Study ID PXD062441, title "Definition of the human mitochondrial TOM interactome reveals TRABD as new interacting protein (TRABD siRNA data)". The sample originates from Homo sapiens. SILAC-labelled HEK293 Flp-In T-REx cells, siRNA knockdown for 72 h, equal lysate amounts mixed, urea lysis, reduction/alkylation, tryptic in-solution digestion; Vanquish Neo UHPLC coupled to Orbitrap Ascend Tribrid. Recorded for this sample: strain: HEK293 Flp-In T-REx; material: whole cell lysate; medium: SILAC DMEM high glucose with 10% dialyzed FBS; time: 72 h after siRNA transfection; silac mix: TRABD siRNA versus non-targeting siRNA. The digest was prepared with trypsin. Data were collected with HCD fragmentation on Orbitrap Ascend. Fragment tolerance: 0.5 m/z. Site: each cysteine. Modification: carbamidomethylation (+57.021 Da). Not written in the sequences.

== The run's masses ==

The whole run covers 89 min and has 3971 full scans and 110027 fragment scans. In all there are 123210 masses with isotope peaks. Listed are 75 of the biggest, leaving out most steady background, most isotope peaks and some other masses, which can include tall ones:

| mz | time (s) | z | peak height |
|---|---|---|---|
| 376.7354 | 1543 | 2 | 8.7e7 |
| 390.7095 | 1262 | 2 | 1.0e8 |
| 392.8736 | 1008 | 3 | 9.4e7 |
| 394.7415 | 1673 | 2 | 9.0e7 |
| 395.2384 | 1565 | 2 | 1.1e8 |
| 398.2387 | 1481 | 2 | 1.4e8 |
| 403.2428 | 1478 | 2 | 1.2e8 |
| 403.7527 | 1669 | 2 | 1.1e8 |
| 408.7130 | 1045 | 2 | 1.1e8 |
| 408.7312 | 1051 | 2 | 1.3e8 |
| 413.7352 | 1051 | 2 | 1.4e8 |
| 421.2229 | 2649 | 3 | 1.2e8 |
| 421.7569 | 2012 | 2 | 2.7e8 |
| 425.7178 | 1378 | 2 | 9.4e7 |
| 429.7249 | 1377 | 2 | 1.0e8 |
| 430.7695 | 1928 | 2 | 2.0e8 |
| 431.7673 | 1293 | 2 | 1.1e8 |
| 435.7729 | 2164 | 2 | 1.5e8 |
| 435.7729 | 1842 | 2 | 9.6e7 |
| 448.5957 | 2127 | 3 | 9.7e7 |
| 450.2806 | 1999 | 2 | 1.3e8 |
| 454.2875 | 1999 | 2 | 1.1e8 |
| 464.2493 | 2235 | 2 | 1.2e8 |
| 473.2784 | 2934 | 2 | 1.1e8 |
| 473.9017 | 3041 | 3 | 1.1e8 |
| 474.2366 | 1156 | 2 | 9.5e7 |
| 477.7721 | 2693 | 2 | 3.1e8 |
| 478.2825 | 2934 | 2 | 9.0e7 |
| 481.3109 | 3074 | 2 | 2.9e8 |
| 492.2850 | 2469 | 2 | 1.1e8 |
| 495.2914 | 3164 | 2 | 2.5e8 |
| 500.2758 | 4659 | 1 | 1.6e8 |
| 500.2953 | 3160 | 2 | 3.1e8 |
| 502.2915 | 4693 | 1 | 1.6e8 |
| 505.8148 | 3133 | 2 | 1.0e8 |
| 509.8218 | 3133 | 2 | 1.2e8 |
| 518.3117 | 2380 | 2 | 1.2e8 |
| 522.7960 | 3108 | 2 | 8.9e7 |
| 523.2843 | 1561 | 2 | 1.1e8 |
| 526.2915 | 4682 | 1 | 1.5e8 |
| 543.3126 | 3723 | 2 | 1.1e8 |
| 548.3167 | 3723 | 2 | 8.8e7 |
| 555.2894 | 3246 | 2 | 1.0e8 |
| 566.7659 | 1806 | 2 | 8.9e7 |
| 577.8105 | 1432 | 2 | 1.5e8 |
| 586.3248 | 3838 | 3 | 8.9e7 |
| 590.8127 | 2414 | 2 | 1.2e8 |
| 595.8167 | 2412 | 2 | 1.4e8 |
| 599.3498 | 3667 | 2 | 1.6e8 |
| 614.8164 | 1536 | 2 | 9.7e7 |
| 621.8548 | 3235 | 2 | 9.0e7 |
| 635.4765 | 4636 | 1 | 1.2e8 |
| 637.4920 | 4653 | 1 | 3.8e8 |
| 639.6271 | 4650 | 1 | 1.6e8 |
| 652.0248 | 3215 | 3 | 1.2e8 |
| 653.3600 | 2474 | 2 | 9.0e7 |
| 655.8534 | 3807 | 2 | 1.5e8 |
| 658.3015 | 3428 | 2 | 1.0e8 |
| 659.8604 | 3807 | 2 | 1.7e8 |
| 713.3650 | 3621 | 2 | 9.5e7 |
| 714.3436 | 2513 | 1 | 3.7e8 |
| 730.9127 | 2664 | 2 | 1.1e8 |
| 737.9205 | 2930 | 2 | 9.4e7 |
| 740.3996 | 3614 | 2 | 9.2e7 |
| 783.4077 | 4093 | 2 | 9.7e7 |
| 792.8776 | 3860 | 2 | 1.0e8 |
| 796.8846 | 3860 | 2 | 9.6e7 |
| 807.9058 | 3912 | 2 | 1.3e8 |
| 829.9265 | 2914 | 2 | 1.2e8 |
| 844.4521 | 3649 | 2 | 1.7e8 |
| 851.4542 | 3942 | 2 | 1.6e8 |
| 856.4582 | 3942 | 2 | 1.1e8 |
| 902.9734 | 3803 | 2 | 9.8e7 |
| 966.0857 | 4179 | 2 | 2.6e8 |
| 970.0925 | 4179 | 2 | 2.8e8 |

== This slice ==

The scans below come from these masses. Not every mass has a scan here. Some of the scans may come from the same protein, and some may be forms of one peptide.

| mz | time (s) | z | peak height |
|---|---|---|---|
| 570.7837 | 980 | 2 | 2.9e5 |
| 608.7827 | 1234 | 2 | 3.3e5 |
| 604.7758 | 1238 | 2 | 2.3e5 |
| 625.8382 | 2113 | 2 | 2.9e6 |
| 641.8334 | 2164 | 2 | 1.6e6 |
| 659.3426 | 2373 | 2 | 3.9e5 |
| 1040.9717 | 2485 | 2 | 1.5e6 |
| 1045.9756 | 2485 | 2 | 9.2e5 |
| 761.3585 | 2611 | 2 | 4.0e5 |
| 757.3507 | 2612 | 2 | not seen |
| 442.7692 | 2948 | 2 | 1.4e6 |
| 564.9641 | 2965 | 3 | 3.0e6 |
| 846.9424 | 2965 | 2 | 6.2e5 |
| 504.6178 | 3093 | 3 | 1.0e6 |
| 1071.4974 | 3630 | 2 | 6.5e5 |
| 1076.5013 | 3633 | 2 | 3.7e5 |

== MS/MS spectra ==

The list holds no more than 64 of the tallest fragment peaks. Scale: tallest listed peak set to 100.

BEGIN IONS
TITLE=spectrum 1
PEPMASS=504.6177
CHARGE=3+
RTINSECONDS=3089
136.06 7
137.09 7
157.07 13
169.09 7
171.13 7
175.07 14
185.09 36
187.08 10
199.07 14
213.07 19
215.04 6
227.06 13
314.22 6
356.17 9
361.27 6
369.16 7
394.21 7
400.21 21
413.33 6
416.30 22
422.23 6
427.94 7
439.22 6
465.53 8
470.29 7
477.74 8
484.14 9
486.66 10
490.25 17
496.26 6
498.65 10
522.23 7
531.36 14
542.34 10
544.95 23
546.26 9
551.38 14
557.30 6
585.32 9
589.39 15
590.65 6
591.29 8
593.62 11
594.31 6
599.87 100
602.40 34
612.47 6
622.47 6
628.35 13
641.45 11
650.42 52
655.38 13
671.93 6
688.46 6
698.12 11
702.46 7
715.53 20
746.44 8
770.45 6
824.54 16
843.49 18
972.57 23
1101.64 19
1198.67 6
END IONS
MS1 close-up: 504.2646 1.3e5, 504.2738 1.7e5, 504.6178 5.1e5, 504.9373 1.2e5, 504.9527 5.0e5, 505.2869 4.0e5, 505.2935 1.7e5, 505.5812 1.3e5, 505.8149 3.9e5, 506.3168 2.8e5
Candidate: VLTPEEQLADKLR (confidence 99%)
Ion assignments:
y10++ 599.87
y11++ 650.42
a2 185.09
y5 602.40
y8 972.57
y3 416.30
y10+++ 400.21
y6 715.53
b2 213.07
y9 1101.64
y7 843.49
y9++ 551.38
y1 175.07
y4 531.36
y1-H2O 157.07
y12-H2O++ 698.12
y9-H2O++ 542.34
precursor-H2O+++ 498.65
y8++ 486.66
y5-NH3 585.32
y8-H2O++ 477.74
b5-H2O 522.23
b3 314.22
y7-H2O++ 413.33
y7++ 422.23
y10 1198.67

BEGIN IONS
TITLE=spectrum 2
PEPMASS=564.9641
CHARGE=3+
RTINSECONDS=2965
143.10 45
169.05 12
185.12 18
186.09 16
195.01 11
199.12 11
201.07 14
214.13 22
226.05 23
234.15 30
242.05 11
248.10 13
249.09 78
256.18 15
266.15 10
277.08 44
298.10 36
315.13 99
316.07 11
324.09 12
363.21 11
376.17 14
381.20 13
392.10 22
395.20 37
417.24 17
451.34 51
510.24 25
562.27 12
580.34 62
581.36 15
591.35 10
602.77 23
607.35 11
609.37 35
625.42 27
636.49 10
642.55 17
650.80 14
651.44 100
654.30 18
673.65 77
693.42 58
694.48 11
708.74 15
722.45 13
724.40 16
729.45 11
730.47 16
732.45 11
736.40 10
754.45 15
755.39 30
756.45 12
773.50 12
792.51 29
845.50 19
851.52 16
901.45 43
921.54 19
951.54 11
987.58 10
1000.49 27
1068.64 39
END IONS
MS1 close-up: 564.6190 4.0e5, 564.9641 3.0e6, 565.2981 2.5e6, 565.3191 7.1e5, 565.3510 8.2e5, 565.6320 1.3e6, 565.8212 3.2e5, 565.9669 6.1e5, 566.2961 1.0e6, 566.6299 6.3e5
Candidate: FEDPK[Label:13C(6)15N(2)]FEVIEK[Label:13C(6)15N(2)]PQA (confidence 99%)
Ion assignments:
y11++ 651.44
y3 315.13
a2 249.09
y5 580.34
y6 693.42
y4 451.34
b2 277.08
b7 901.45
y9 1068.64
b6-NH3 755.39
y7 792.51
b8 1000.49
b5 625.42
y10++ 602.77
b3 392.10
y8 921.54
y11-H2O++ 642.55
y5 13C 581.36
b6-H2O 754.45
y2-NH3 201.07
b6-NH3 13C 756.45
y13++ 773.50
y6 13C 694.48
b12-H2O++ 729.45
b5-H2O 607.35

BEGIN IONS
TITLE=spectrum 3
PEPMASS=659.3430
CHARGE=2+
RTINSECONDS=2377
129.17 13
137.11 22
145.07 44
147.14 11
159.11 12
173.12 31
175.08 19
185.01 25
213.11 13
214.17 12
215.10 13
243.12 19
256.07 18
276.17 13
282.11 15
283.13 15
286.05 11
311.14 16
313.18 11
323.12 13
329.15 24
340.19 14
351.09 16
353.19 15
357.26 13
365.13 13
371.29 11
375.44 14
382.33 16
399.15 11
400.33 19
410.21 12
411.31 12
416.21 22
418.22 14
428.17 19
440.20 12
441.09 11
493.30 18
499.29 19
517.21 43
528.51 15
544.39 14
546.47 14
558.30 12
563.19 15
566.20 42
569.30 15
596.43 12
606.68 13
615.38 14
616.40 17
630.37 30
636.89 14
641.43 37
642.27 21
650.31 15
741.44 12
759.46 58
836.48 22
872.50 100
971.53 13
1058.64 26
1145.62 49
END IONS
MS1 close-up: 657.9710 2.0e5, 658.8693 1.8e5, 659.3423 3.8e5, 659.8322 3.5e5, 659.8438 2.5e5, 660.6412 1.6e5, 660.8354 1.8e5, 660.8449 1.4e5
Candidate: TASSVIELTCTK[Label:13C(6)15N(2)] (confidence 99%)
Ion assignments:
y7 872.50
y6 759.46
y10 1145.62
a2 145.07
y4 517.21
b2 173.12
y5 630.37
y9 1058.64
b4-H2O 329.15
y1-H2O 137.11
y3 416.21
b5-H2O 428.17
y4-H2O 499.29
y2 256.07
precursor-H2O++ 650.31
a5 418.22
y8 971.53
y6-H2O 741.44

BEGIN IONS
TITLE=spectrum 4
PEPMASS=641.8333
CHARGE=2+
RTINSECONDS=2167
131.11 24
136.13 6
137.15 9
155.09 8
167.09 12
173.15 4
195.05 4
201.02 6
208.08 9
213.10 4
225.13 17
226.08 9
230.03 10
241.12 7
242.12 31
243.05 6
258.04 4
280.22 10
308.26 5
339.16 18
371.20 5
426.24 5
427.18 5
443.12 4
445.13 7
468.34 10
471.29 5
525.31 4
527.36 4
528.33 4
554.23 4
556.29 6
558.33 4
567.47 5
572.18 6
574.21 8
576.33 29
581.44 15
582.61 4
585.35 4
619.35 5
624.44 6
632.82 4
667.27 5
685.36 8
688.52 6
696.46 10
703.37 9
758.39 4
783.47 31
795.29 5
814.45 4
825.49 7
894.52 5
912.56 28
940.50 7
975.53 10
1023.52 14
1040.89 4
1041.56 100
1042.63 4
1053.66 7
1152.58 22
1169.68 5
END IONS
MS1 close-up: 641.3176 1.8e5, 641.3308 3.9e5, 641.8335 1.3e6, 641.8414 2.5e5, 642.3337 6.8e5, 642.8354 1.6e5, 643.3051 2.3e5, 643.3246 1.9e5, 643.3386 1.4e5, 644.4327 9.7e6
Candidate: LQEESDLELAK[Label:13C(6)15N(2)] (confidence 99%)
Ion assignments:
y9 1041.56
b2 242.12
y7 783.47
y10-H2O++ 576.33
y8 912.56
y10-NH3 1152.58
y3 339.16
b2-NH3 225.13
y5 581.44
y9-H2O 1023.52
y4 468.34
y6 696.46
y1-H2O 137.15
y1 155.09
b6-NH3 685.36
b3 371.20
y8-H2O 894.52
y10 1169.68
y5 13C 582.61
y9 13C 1042.63
y10++ 585.35

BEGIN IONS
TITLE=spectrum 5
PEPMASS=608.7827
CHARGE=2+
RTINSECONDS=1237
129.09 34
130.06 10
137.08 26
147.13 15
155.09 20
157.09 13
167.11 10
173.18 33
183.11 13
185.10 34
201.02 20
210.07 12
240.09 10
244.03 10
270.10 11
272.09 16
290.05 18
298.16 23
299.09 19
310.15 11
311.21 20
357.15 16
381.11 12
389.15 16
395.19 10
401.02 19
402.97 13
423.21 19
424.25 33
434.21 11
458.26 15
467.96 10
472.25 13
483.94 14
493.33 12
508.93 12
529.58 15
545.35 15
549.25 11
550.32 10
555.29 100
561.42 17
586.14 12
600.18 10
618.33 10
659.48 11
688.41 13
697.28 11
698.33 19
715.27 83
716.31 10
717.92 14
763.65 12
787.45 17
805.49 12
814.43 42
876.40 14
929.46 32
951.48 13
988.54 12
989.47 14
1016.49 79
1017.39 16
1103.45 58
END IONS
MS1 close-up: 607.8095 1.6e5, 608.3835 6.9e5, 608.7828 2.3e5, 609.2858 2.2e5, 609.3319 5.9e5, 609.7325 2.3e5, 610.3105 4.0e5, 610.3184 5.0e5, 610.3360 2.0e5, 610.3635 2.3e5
Candidate: LSSDVCPTSDK[Label:13C(6)15N(2)] (confidence 99%)
Ion assignments:
y5 555.29
y6 715.27
y9 1016.49
y10 1103.45
y7 814.43
a2 173.18
y8 929.46
y1-H2O 137.08
b2 201.02
y1 155.09
y3 357.15
y9 13C 1017.39
y4 458.26
b2-H2O 183.11
y9++ 508.93
y6-H2O 697.28
y2 or b3-H2O 270.10
y6 13C 716.31

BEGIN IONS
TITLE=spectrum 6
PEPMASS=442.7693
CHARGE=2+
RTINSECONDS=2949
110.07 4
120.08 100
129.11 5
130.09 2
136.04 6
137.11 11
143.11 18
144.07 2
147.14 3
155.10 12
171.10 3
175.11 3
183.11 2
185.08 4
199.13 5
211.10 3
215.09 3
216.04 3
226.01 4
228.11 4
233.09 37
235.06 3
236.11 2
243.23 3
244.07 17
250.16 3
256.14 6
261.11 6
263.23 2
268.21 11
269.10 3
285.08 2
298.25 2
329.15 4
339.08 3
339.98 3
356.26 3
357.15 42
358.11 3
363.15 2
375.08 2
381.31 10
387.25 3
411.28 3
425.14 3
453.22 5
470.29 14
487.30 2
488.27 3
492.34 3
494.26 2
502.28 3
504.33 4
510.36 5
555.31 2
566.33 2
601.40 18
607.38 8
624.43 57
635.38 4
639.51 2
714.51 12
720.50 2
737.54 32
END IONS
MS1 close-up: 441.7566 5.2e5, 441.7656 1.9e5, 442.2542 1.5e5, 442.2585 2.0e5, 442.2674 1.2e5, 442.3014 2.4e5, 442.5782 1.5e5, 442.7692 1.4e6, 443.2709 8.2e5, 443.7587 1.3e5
Candidate: FLNELIK[Label:13C(6)15N(2)] (confidence 50%) or FLNELLK[Label:13C(6)15N(2)] (confidence 50%)
Ion assignments (first sequence):
y5 624.43
b3-H2O 357.15
a2 233.09
y6 737.54
y1 155.10
y2 268.21
y1-H2O 137.11
y3 381.31
y5-NH3 607.38
b2 261.11
y4 510.36
b4 504.33
b2-H2O 243.23
y4-H2O 492.34
b4-NH3 487.30
y6-NH3 720.50

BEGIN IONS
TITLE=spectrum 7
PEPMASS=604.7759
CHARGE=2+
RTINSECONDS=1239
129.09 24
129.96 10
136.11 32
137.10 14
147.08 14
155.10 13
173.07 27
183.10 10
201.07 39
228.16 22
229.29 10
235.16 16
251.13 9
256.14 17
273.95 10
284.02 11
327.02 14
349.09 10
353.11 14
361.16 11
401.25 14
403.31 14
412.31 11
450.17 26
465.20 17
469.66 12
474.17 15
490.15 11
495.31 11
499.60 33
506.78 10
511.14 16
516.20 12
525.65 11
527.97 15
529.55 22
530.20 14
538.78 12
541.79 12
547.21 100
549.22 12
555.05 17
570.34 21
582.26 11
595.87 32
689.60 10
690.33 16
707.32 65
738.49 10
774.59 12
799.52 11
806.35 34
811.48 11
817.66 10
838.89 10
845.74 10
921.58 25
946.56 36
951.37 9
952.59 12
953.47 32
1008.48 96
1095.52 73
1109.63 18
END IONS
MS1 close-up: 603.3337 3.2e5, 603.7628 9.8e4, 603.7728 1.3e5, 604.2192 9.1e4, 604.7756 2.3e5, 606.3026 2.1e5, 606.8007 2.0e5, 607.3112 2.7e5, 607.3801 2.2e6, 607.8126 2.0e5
Compared with scan 5, the neutral mass is about 8.01 Da lighter. Shared peaks include scan 5's b2. Moved by the same mass: that scan's y1 to 147.08, y3 to 349.09, y4 to 450.17, y5 to 547.21, y6 to 707.32.
Candidate: LSSDVCPTSDK (confidence 99%)
Ion assignments:
y5 547.21
y9 1008.48
y10 1095.52
y6 707.32
b2 201.07
y7 806.35
precursor-H2O++ 595.87
a2 173.07
y4 450.17
y8 921.58
y1-H2O 129.09
y5-NH3 530.20
b4 403.31
y1 147.08
y3 349.09
b2-H2O 183.10

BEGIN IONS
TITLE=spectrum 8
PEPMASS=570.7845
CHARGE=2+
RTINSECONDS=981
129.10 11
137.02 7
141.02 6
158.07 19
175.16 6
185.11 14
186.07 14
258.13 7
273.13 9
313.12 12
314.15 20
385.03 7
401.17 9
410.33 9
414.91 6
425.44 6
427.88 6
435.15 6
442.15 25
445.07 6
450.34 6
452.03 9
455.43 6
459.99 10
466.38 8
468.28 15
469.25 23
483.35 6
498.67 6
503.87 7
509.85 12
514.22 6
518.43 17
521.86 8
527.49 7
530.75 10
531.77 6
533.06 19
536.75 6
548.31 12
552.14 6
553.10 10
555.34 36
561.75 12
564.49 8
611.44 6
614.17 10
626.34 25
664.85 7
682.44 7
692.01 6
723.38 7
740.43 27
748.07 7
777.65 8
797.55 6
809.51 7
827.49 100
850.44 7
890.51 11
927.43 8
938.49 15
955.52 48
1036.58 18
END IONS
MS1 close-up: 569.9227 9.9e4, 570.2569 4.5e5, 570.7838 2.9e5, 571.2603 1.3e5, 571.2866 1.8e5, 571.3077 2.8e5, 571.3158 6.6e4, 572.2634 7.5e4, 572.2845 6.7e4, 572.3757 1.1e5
Candidate: NAQSNALQER[Label:13C(6)15N(4)] (confidence 99%)
Ion assignments:
y7 827.49
y8 955.52
y4 555.34
y6 740.43
y5 626.34
y3 442.15
y8-H2O++ 469.25
b3 or y2 314.15
a2 158.07
y8-NH3 or b9-H2O 938.49
y1 185.11
b2 186.07
precursor-H2O++ 561.75
b4 401.17
b7-NH3 682.44
y6-NH3 723.38

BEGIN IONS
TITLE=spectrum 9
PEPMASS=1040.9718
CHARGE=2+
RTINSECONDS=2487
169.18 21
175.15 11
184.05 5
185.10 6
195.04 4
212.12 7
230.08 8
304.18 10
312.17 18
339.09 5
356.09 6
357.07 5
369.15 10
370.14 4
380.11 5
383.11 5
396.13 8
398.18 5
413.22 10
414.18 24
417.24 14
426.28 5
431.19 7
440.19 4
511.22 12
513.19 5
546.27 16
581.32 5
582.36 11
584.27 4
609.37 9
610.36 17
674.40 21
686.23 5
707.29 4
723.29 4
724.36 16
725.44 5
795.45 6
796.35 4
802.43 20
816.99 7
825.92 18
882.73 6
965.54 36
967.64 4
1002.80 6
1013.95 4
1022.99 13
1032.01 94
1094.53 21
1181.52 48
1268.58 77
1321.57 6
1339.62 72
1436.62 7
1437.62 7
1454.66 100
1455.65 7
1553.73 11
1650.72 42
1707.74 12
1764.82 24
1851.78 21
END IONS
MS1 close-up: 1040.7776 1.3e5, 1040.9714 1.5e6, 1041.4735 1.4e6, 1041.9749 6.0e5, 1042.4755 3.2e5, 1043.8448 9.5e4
Candidate: QTSGGPVDASSEYQQELER (confidence 99%)
Ion assignments:
y12 1454.66
precursor-H2O++ 1032.01
y10 1268.58
y11 1339.62
y9 1181.52
y14 1650.72
y7 965.54
b5-NH3 414.18
y16 1764.82
y17 1851.78
y8 1094.53
y5 674.40
y6 802.43
y14++ 825.92
b7-NH3 610.36
b8-H2O 724.36
y4 546.27
y3 417.24
y15 1707.74
b6-NH3 511.22
y13 1553.73
y1 175.15
y9-H2O++ 582.36
b5-H2O 413.22
y2 304.18
b7-H2O 609.37
b2 230.08
y12 13C 1455.65
b2-H2O 212.12
y14-H2O++ 816.99
b5 431.19
y12-NH3 1437.62
y12-H2O 1436.62
b4-H2O 356.09
b9-H2O 795.45
y11-H2O 1321.57

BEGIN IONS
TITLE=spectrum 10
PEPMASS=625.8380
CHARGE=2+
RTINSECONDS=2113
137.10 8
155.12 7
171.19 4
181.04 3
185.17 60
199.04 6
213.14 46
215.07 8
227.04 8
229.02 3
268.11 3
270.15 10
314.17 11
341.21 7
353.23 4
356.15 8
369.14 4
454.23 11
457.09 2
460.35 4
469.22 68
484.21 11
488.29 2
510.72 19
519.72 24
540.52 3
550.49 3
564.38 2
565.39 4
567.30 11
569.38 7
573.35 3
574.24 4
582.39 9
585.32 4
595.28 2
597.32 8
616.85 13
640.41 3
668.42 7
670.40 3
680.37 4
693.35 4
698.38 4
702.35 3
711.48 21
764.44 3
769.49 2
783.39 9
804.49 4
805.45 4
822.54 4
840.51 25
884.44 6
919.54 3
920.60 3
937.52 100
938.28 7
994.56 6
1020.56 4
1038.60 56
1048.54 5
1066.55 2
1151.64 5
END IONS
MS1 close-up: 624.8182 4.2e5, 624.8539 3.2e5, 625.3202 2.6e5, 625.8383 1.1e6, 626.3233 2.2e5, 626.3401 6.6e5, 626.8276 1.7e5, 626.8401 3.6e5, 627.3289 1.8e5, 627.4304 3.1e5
Against scan 1, this peptide measures about 261.17 Da lighter. Shared peaks include that scan's b2 and b3. Moved by the same mass: that scan's y3 to 155.12 (y1 here), y4 to 270.15 (y2 here), y5 to 341.21 (y3 here), y6 to 454.23 (y4 here), y7 to 582.39 (y5 here).
Candidate: VLTPEEQLADK[Label:13C(6)15N(2)] (confidence 99%)
Ion assignments:
y8 937.52
y8++ 469.22
a2 185.17
y9 1038.60
b2 213.14
y7 840.51
y9++ 519.72
y6 711.48
y9-H2O++ 510.72
precursor-H2O++ 616.85
y10-H2O++ 567.30
b3 314.17
y4 454.23
y2 270.15
y5 582.39
y1-H2O 137.10
y3 341.21
y1 155.12
y10 1151.64
y5-NH3 565.39
y9-H2O 1020.56
y6-H2O 693.35
y8-H2O 919.54
a7 769.49
y5-H2O 564.38

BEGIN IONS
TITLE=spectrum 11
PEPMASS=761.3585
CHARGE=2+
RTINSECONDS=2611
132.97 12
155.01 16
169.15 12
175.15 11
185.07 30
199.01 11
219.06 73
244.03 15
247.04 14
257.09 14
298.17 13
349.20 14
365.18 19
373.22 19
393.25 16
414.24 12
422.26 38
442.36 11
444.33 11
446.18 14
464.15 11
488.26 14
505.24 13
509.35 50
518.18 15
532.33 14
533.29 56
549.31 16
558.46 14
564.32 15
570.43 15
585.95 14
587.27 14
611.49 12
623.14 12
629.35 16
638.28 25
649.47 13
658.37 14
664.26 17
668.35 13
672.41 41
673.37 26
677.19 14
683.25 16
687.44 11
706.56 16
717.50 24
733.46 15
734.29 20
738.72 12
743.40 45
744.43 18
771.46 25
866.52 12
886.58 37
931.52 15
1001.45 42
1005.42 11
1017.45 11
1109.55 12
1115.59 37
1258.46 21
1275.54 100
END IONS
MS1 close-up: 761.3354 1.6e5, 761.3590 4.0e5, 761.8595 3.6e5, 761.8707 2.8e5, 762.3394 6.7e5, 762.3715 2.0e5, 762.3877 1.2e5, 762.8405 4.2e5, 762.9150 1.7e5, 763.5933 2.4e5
Candidate: FVCNDDVYSGPLK[Label:13C(6)15N(2)] (confidence 99%)
Ion assignments:
y11 1275.54
a2 219.06
y5 509.35
y9 1001.45
y6 672.41
y4 422.26
y10 1115.59
y8 886.58
y11++ 638.28
y7 771.46
b6-NH3 734.29
y3 365.18
y1 155.01
b2 247.04
y10++ 558.46

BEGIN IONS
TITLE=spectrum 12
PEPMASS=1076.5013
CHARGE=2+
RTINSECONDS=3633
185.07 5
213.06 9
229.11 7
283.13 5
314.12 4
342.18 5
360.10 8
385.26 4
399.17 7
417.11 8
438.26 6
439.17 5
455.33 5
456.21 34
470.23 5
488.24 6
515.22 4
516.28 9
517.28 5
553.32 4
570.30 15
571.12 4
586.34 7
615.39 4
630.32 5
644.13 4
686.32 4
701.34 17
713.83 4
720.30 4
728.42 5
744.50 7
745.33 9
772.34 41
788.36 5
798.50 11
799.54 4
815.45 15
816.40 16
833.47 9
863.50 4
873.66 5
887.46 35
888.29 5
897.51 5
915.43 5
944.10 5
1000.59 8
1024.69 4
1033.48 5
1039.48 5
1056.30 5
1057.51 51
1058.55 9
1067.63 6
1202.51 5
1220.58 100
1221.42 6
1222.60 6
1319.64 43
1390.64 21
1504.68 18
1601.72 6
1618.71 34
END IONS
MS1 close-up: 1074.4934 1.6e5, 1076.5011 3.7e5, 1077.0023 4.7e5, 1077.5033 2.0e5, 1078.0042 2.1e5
Candidate: ETFGVNNAVYGIDAMNPSSR[Label:13C(6)15N(4)] (confidence 99%)
Ion assignments:
y11 1220.58
y10 1057.51
y12 1319.64
y7 772.34
y8 887.46
y15 1618.71
y4 456.21
y13 1390.64
y14 1504.68
y6 701.34
b8-NH3 816.40
y5 570.30
b8-H2O 815.45
y10 13C 1058.55
b8 833.47
b5-H2O 516.28
b2-H2O 213.06
b7-NH3 745.33
b3-H2O 360.10
y9 1000.59
b4-H2O 417.11
y15-NH3 1601.72
y4-H2O 438.26
y11 13C 1221.42
b9-NH3 915.43
y8 13C 888.29
y1 185.07
y3-NH3 342.18
y11-H2O 1202.51
b6-H2O 630.32
y10-H2O 1039.48
y5 13C 571.12
y5-NH3 553.32

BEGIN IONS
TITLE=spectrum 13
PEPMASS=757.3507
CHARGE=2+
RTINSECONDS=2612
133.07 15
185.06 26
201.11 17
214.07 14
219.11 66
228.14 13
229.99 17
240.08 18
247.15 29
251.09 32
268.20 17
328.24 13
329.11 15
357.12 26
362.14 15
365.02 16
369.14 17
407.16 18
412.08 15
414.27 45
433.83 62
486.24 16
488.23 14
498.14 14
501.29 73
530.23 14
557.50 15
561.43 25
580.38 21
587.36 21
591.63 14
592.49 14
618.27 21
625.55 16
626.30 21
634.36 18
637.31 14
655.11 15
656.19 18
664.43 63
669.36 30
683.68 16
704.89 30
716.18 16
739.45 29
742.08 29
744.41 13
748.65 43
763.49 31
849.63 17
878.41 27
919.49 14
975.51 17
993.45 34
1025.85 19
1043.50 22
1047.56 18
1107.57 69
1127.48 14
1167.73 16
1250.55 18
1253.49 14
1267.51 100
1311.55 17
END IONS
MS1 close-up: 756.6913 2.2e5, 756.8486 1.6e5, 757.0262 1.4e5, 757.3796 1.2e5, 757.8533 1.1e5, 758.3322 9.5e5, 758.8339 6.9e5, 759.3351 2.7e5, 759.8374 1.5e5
Compared with scan 11, this peptide measures about 8.02 Da lighter. The peaks in common include scan 11's b2. Shifted by that mass: scan 11's y3 to 357.12, y4 to 414.27, y5 to 501.29, y6 to 664.43, y7 to 763.49.
Candidate: FVCNDDVYSGPLK (confidence 99%)
Ion assignments:
y11 1267.51
y5 501.29
y10 1107.57
a2 219.11
y6 664.43
y4 414.27
precursor-H2O++ 748.65
y9 993.45
y7 763.49
b2 247.15
y8 878.41
y3 357.12
b5-H2O 618.27
b3 407.16
y11++ 634.36
y11-NH3 1250.55
y9-H2O 975.51

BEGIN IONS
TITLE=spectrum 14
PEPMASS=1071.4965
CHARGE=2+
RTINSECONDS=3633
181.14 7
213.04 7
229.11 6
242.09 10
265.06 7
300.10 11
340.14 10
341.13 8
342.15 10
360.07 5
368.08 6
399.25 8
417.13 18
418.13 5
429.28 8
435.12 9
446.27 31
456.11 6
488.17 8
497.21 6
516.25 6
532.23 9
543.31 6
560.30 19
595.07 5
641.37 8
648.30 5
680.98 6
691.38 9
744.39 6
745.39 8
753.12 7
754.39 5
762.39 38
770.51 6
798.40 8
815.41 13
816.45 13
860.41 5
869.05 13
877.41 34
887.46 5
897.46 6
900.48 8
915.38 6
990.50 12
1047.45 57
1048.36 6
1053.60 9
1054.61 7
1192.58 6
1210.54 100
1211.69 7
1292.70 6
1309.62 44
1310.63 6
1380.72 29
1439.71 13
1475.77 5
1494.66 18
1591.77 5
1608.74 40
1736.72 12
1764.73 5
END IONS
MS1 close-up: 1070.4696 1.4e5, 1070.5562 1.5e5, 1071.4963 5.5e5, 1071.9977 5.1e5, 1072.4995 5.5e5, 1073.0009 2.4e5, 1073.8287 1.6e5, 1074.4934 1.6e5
Compared with scan 12, the neutral mass is about 10.01 Da lighter. Shifted by that mass: that scan's y4 to 446.27, y5 to 560.30, y6 to 691.38, y8 to 877.41, y9 to 990.50.
Candidate: ETFGVNNAVYGIDAMNPSSR (confidence 99%)
Ion assignments:
y11 1210.54
y10 1047.45
y12 1309.62
y15 1608.74
y7 or b7 762.39
y8 877.41
y4 446.27
y13 1380.72
y5 560.30
b4-H2O 417.13
y14 1494.66
b8-H2O 815.41
y9 990.50
y6 691.38
b4 435.12
y4-NH3 429.28
b2-H2O 213.04
y11 13C 1211.69
y5-NH3 543.31
y10 13C 1048.36
y12-NH3 1292.70
b5-H2O 516.25
y11-H2O 1192.58
y12 13C 1310.63
b9-NH3 915.38
b4-H2O 13C 418.13
y17 1764.73
y8-NH3 860.41
b6 648.30
b3-H2O 360.07
y15-NH3 1591.77

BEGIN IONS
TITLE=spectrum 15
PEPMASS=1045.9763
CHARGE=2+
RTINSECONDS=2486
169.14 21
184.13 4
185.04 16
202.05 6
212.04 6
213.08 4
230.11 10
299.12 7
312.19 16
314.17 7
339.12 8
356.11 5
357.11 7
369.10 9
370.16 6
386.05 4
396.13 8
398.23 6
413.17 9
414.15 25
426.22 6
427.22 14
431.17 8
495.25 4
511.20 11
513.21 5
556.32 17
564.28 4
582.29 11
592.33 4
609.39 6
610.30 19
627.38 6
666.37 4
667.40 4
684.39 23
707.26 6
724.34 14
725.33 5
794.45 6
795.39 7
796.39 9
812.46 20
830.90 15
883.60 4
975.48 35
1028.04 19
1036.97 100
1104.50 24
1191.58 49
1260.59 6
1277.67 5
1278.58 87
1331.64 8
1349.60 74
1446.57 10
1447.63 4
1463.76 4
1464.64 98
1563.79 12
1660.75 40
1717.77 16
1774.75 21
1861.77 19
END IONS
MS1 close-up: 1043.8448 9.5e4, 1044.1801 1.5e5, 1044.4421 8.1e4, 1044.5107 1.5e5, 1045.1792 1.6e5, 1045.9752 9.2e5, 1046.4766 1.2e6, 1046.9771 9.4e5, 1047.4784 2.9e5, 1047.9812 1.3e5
Against scan 9, this peptide measures about 10.01 Da heavier. Shared peaks include scan 9's b2 and b5. Moved by the same mass: scan 9's y1 to 185.04, y2 to 314.17, y3 to 427.22, y4 to 556.32, y5 to 684.39.
Candidate: QTSGGPVDASSEYQQELER[Label:13C(6)15N(4)] (confidence 99%)
Ion assignments:
precursor-H2O++ 1036.97
y12 1464.64
y10 1278.58
y11 1349.60
y9 1191.58
y14 1660.75
y7 975.48
b5-NH3 414.15
y8 1104.50
y5 684.39
y16 1774.75
y6 812.46
y17 1861.77
b7-NH3 610.30
y4 556.32
y15 1717.77
y1 185.04
y14++ 830.90
b8-H2O 724.34
y3 427.22
y13 1563.79
b6-NH3 511.20
b2 230.11
y12-H2O 1446.57
b9-NH3 796.39
b5-H2O 413.17
b5 431.17
y11-H2O 1331.64
b3-H2O 299.12
b4-NH3 357.11
y2 314.17
y6-H2O 794.45
b7 627.38
y10-H2O 1260.59
a2 202.05
b2-H2O 212.04
b7-H2O 609.39
b4-H2O 356.11
y5-H2O 666.37

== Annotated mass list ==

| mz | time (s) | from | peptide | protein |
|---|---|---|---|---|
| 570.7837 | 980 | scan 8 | NAQSNALQER[Label:13C(6)15N(4)] | IGF2R |
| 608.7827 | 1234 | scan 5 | LSSDVCPTSDK[Label:13C(6)15N(2)] | IGF2R |
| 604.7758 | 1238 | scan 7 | LSSDVCPTSDK | IGF2R |
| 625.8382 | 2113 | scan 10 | VLTPEEQLADK[Label:13C(6)15N(2)] | EIF3J |
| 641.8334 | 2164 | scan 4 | LQEESDLELAK[Label:13C(6)15N(2)] | EIF3J |
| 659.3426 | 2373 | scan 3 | TASSVIELTCTK[Label:13C(6)15N(2)] | IGF2R |
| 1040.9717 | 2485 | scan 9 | QTSGGPVDASSEYQQELER | ATP5PF |
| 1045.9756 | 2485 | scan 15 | QTSGGPVDASSEYQQELER[Label:13C(6)15N(4)] | ATP5PF |
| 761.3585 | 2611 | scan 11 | FVCNDDVYSGPLK[Label:13C(6)15N(2)] | IGF2R |
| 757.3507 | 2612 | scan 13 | FVCNDDVYSGPLK | IGF2R |
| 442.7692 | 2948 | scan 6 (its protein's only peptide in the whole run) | FLNELIK[Label:13C(6)15N(2)] (I or L uncertain) | UBE3C (or a close relative) (rests on one peptide) |
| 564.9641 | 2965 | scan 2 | FEDPK[Label:13C(6)15N(2)]FEVIEK[Label:13C(6)15N(2)]PQA | ATP5PF |
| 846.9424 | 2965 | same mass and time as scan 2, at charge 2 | FEDPK[Label:13C(6)15N(2)]FEVIEK[Label:13C(6)15N(2)]PQA | ATP5PF |
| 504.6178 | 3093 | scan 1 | VLTPEEQLADKLR | EIF3J |
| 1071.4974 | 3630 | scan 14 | ETFGVNNAVYGIDAMNPSSR | EIF3J |
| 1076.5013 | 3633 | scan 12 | ETFGVNNAVYGIDAMNPSSR[Label:13C(6)15N(4)] | EIF3J |

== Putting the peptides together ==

- Scans 1, 4, 10, 12 and 14: 4 peptides of Eukaryotic translation initiation factor 3 subunit J (EIF3J, O75822). These scans cover residues 107-119 and 123-153 of its 258 residues.
- Scans 2, 9 and 15: 2 peptides of ATP synthase peripheral stalk subunit F6, mitochondrial (ATP5PF, P18859). These scans cover residues 55-73 and 95-108 of its 108 residues.
- Scans 3, 5, 7, 8, 11 and 13: 4 peptides of Cation-independent mannose-6-phosphate receptor (IGF2R, P11717). These scans cover residues 1040-1052, 1265-1275, 2087-2098 and 2437-2446 of its 2491 residues.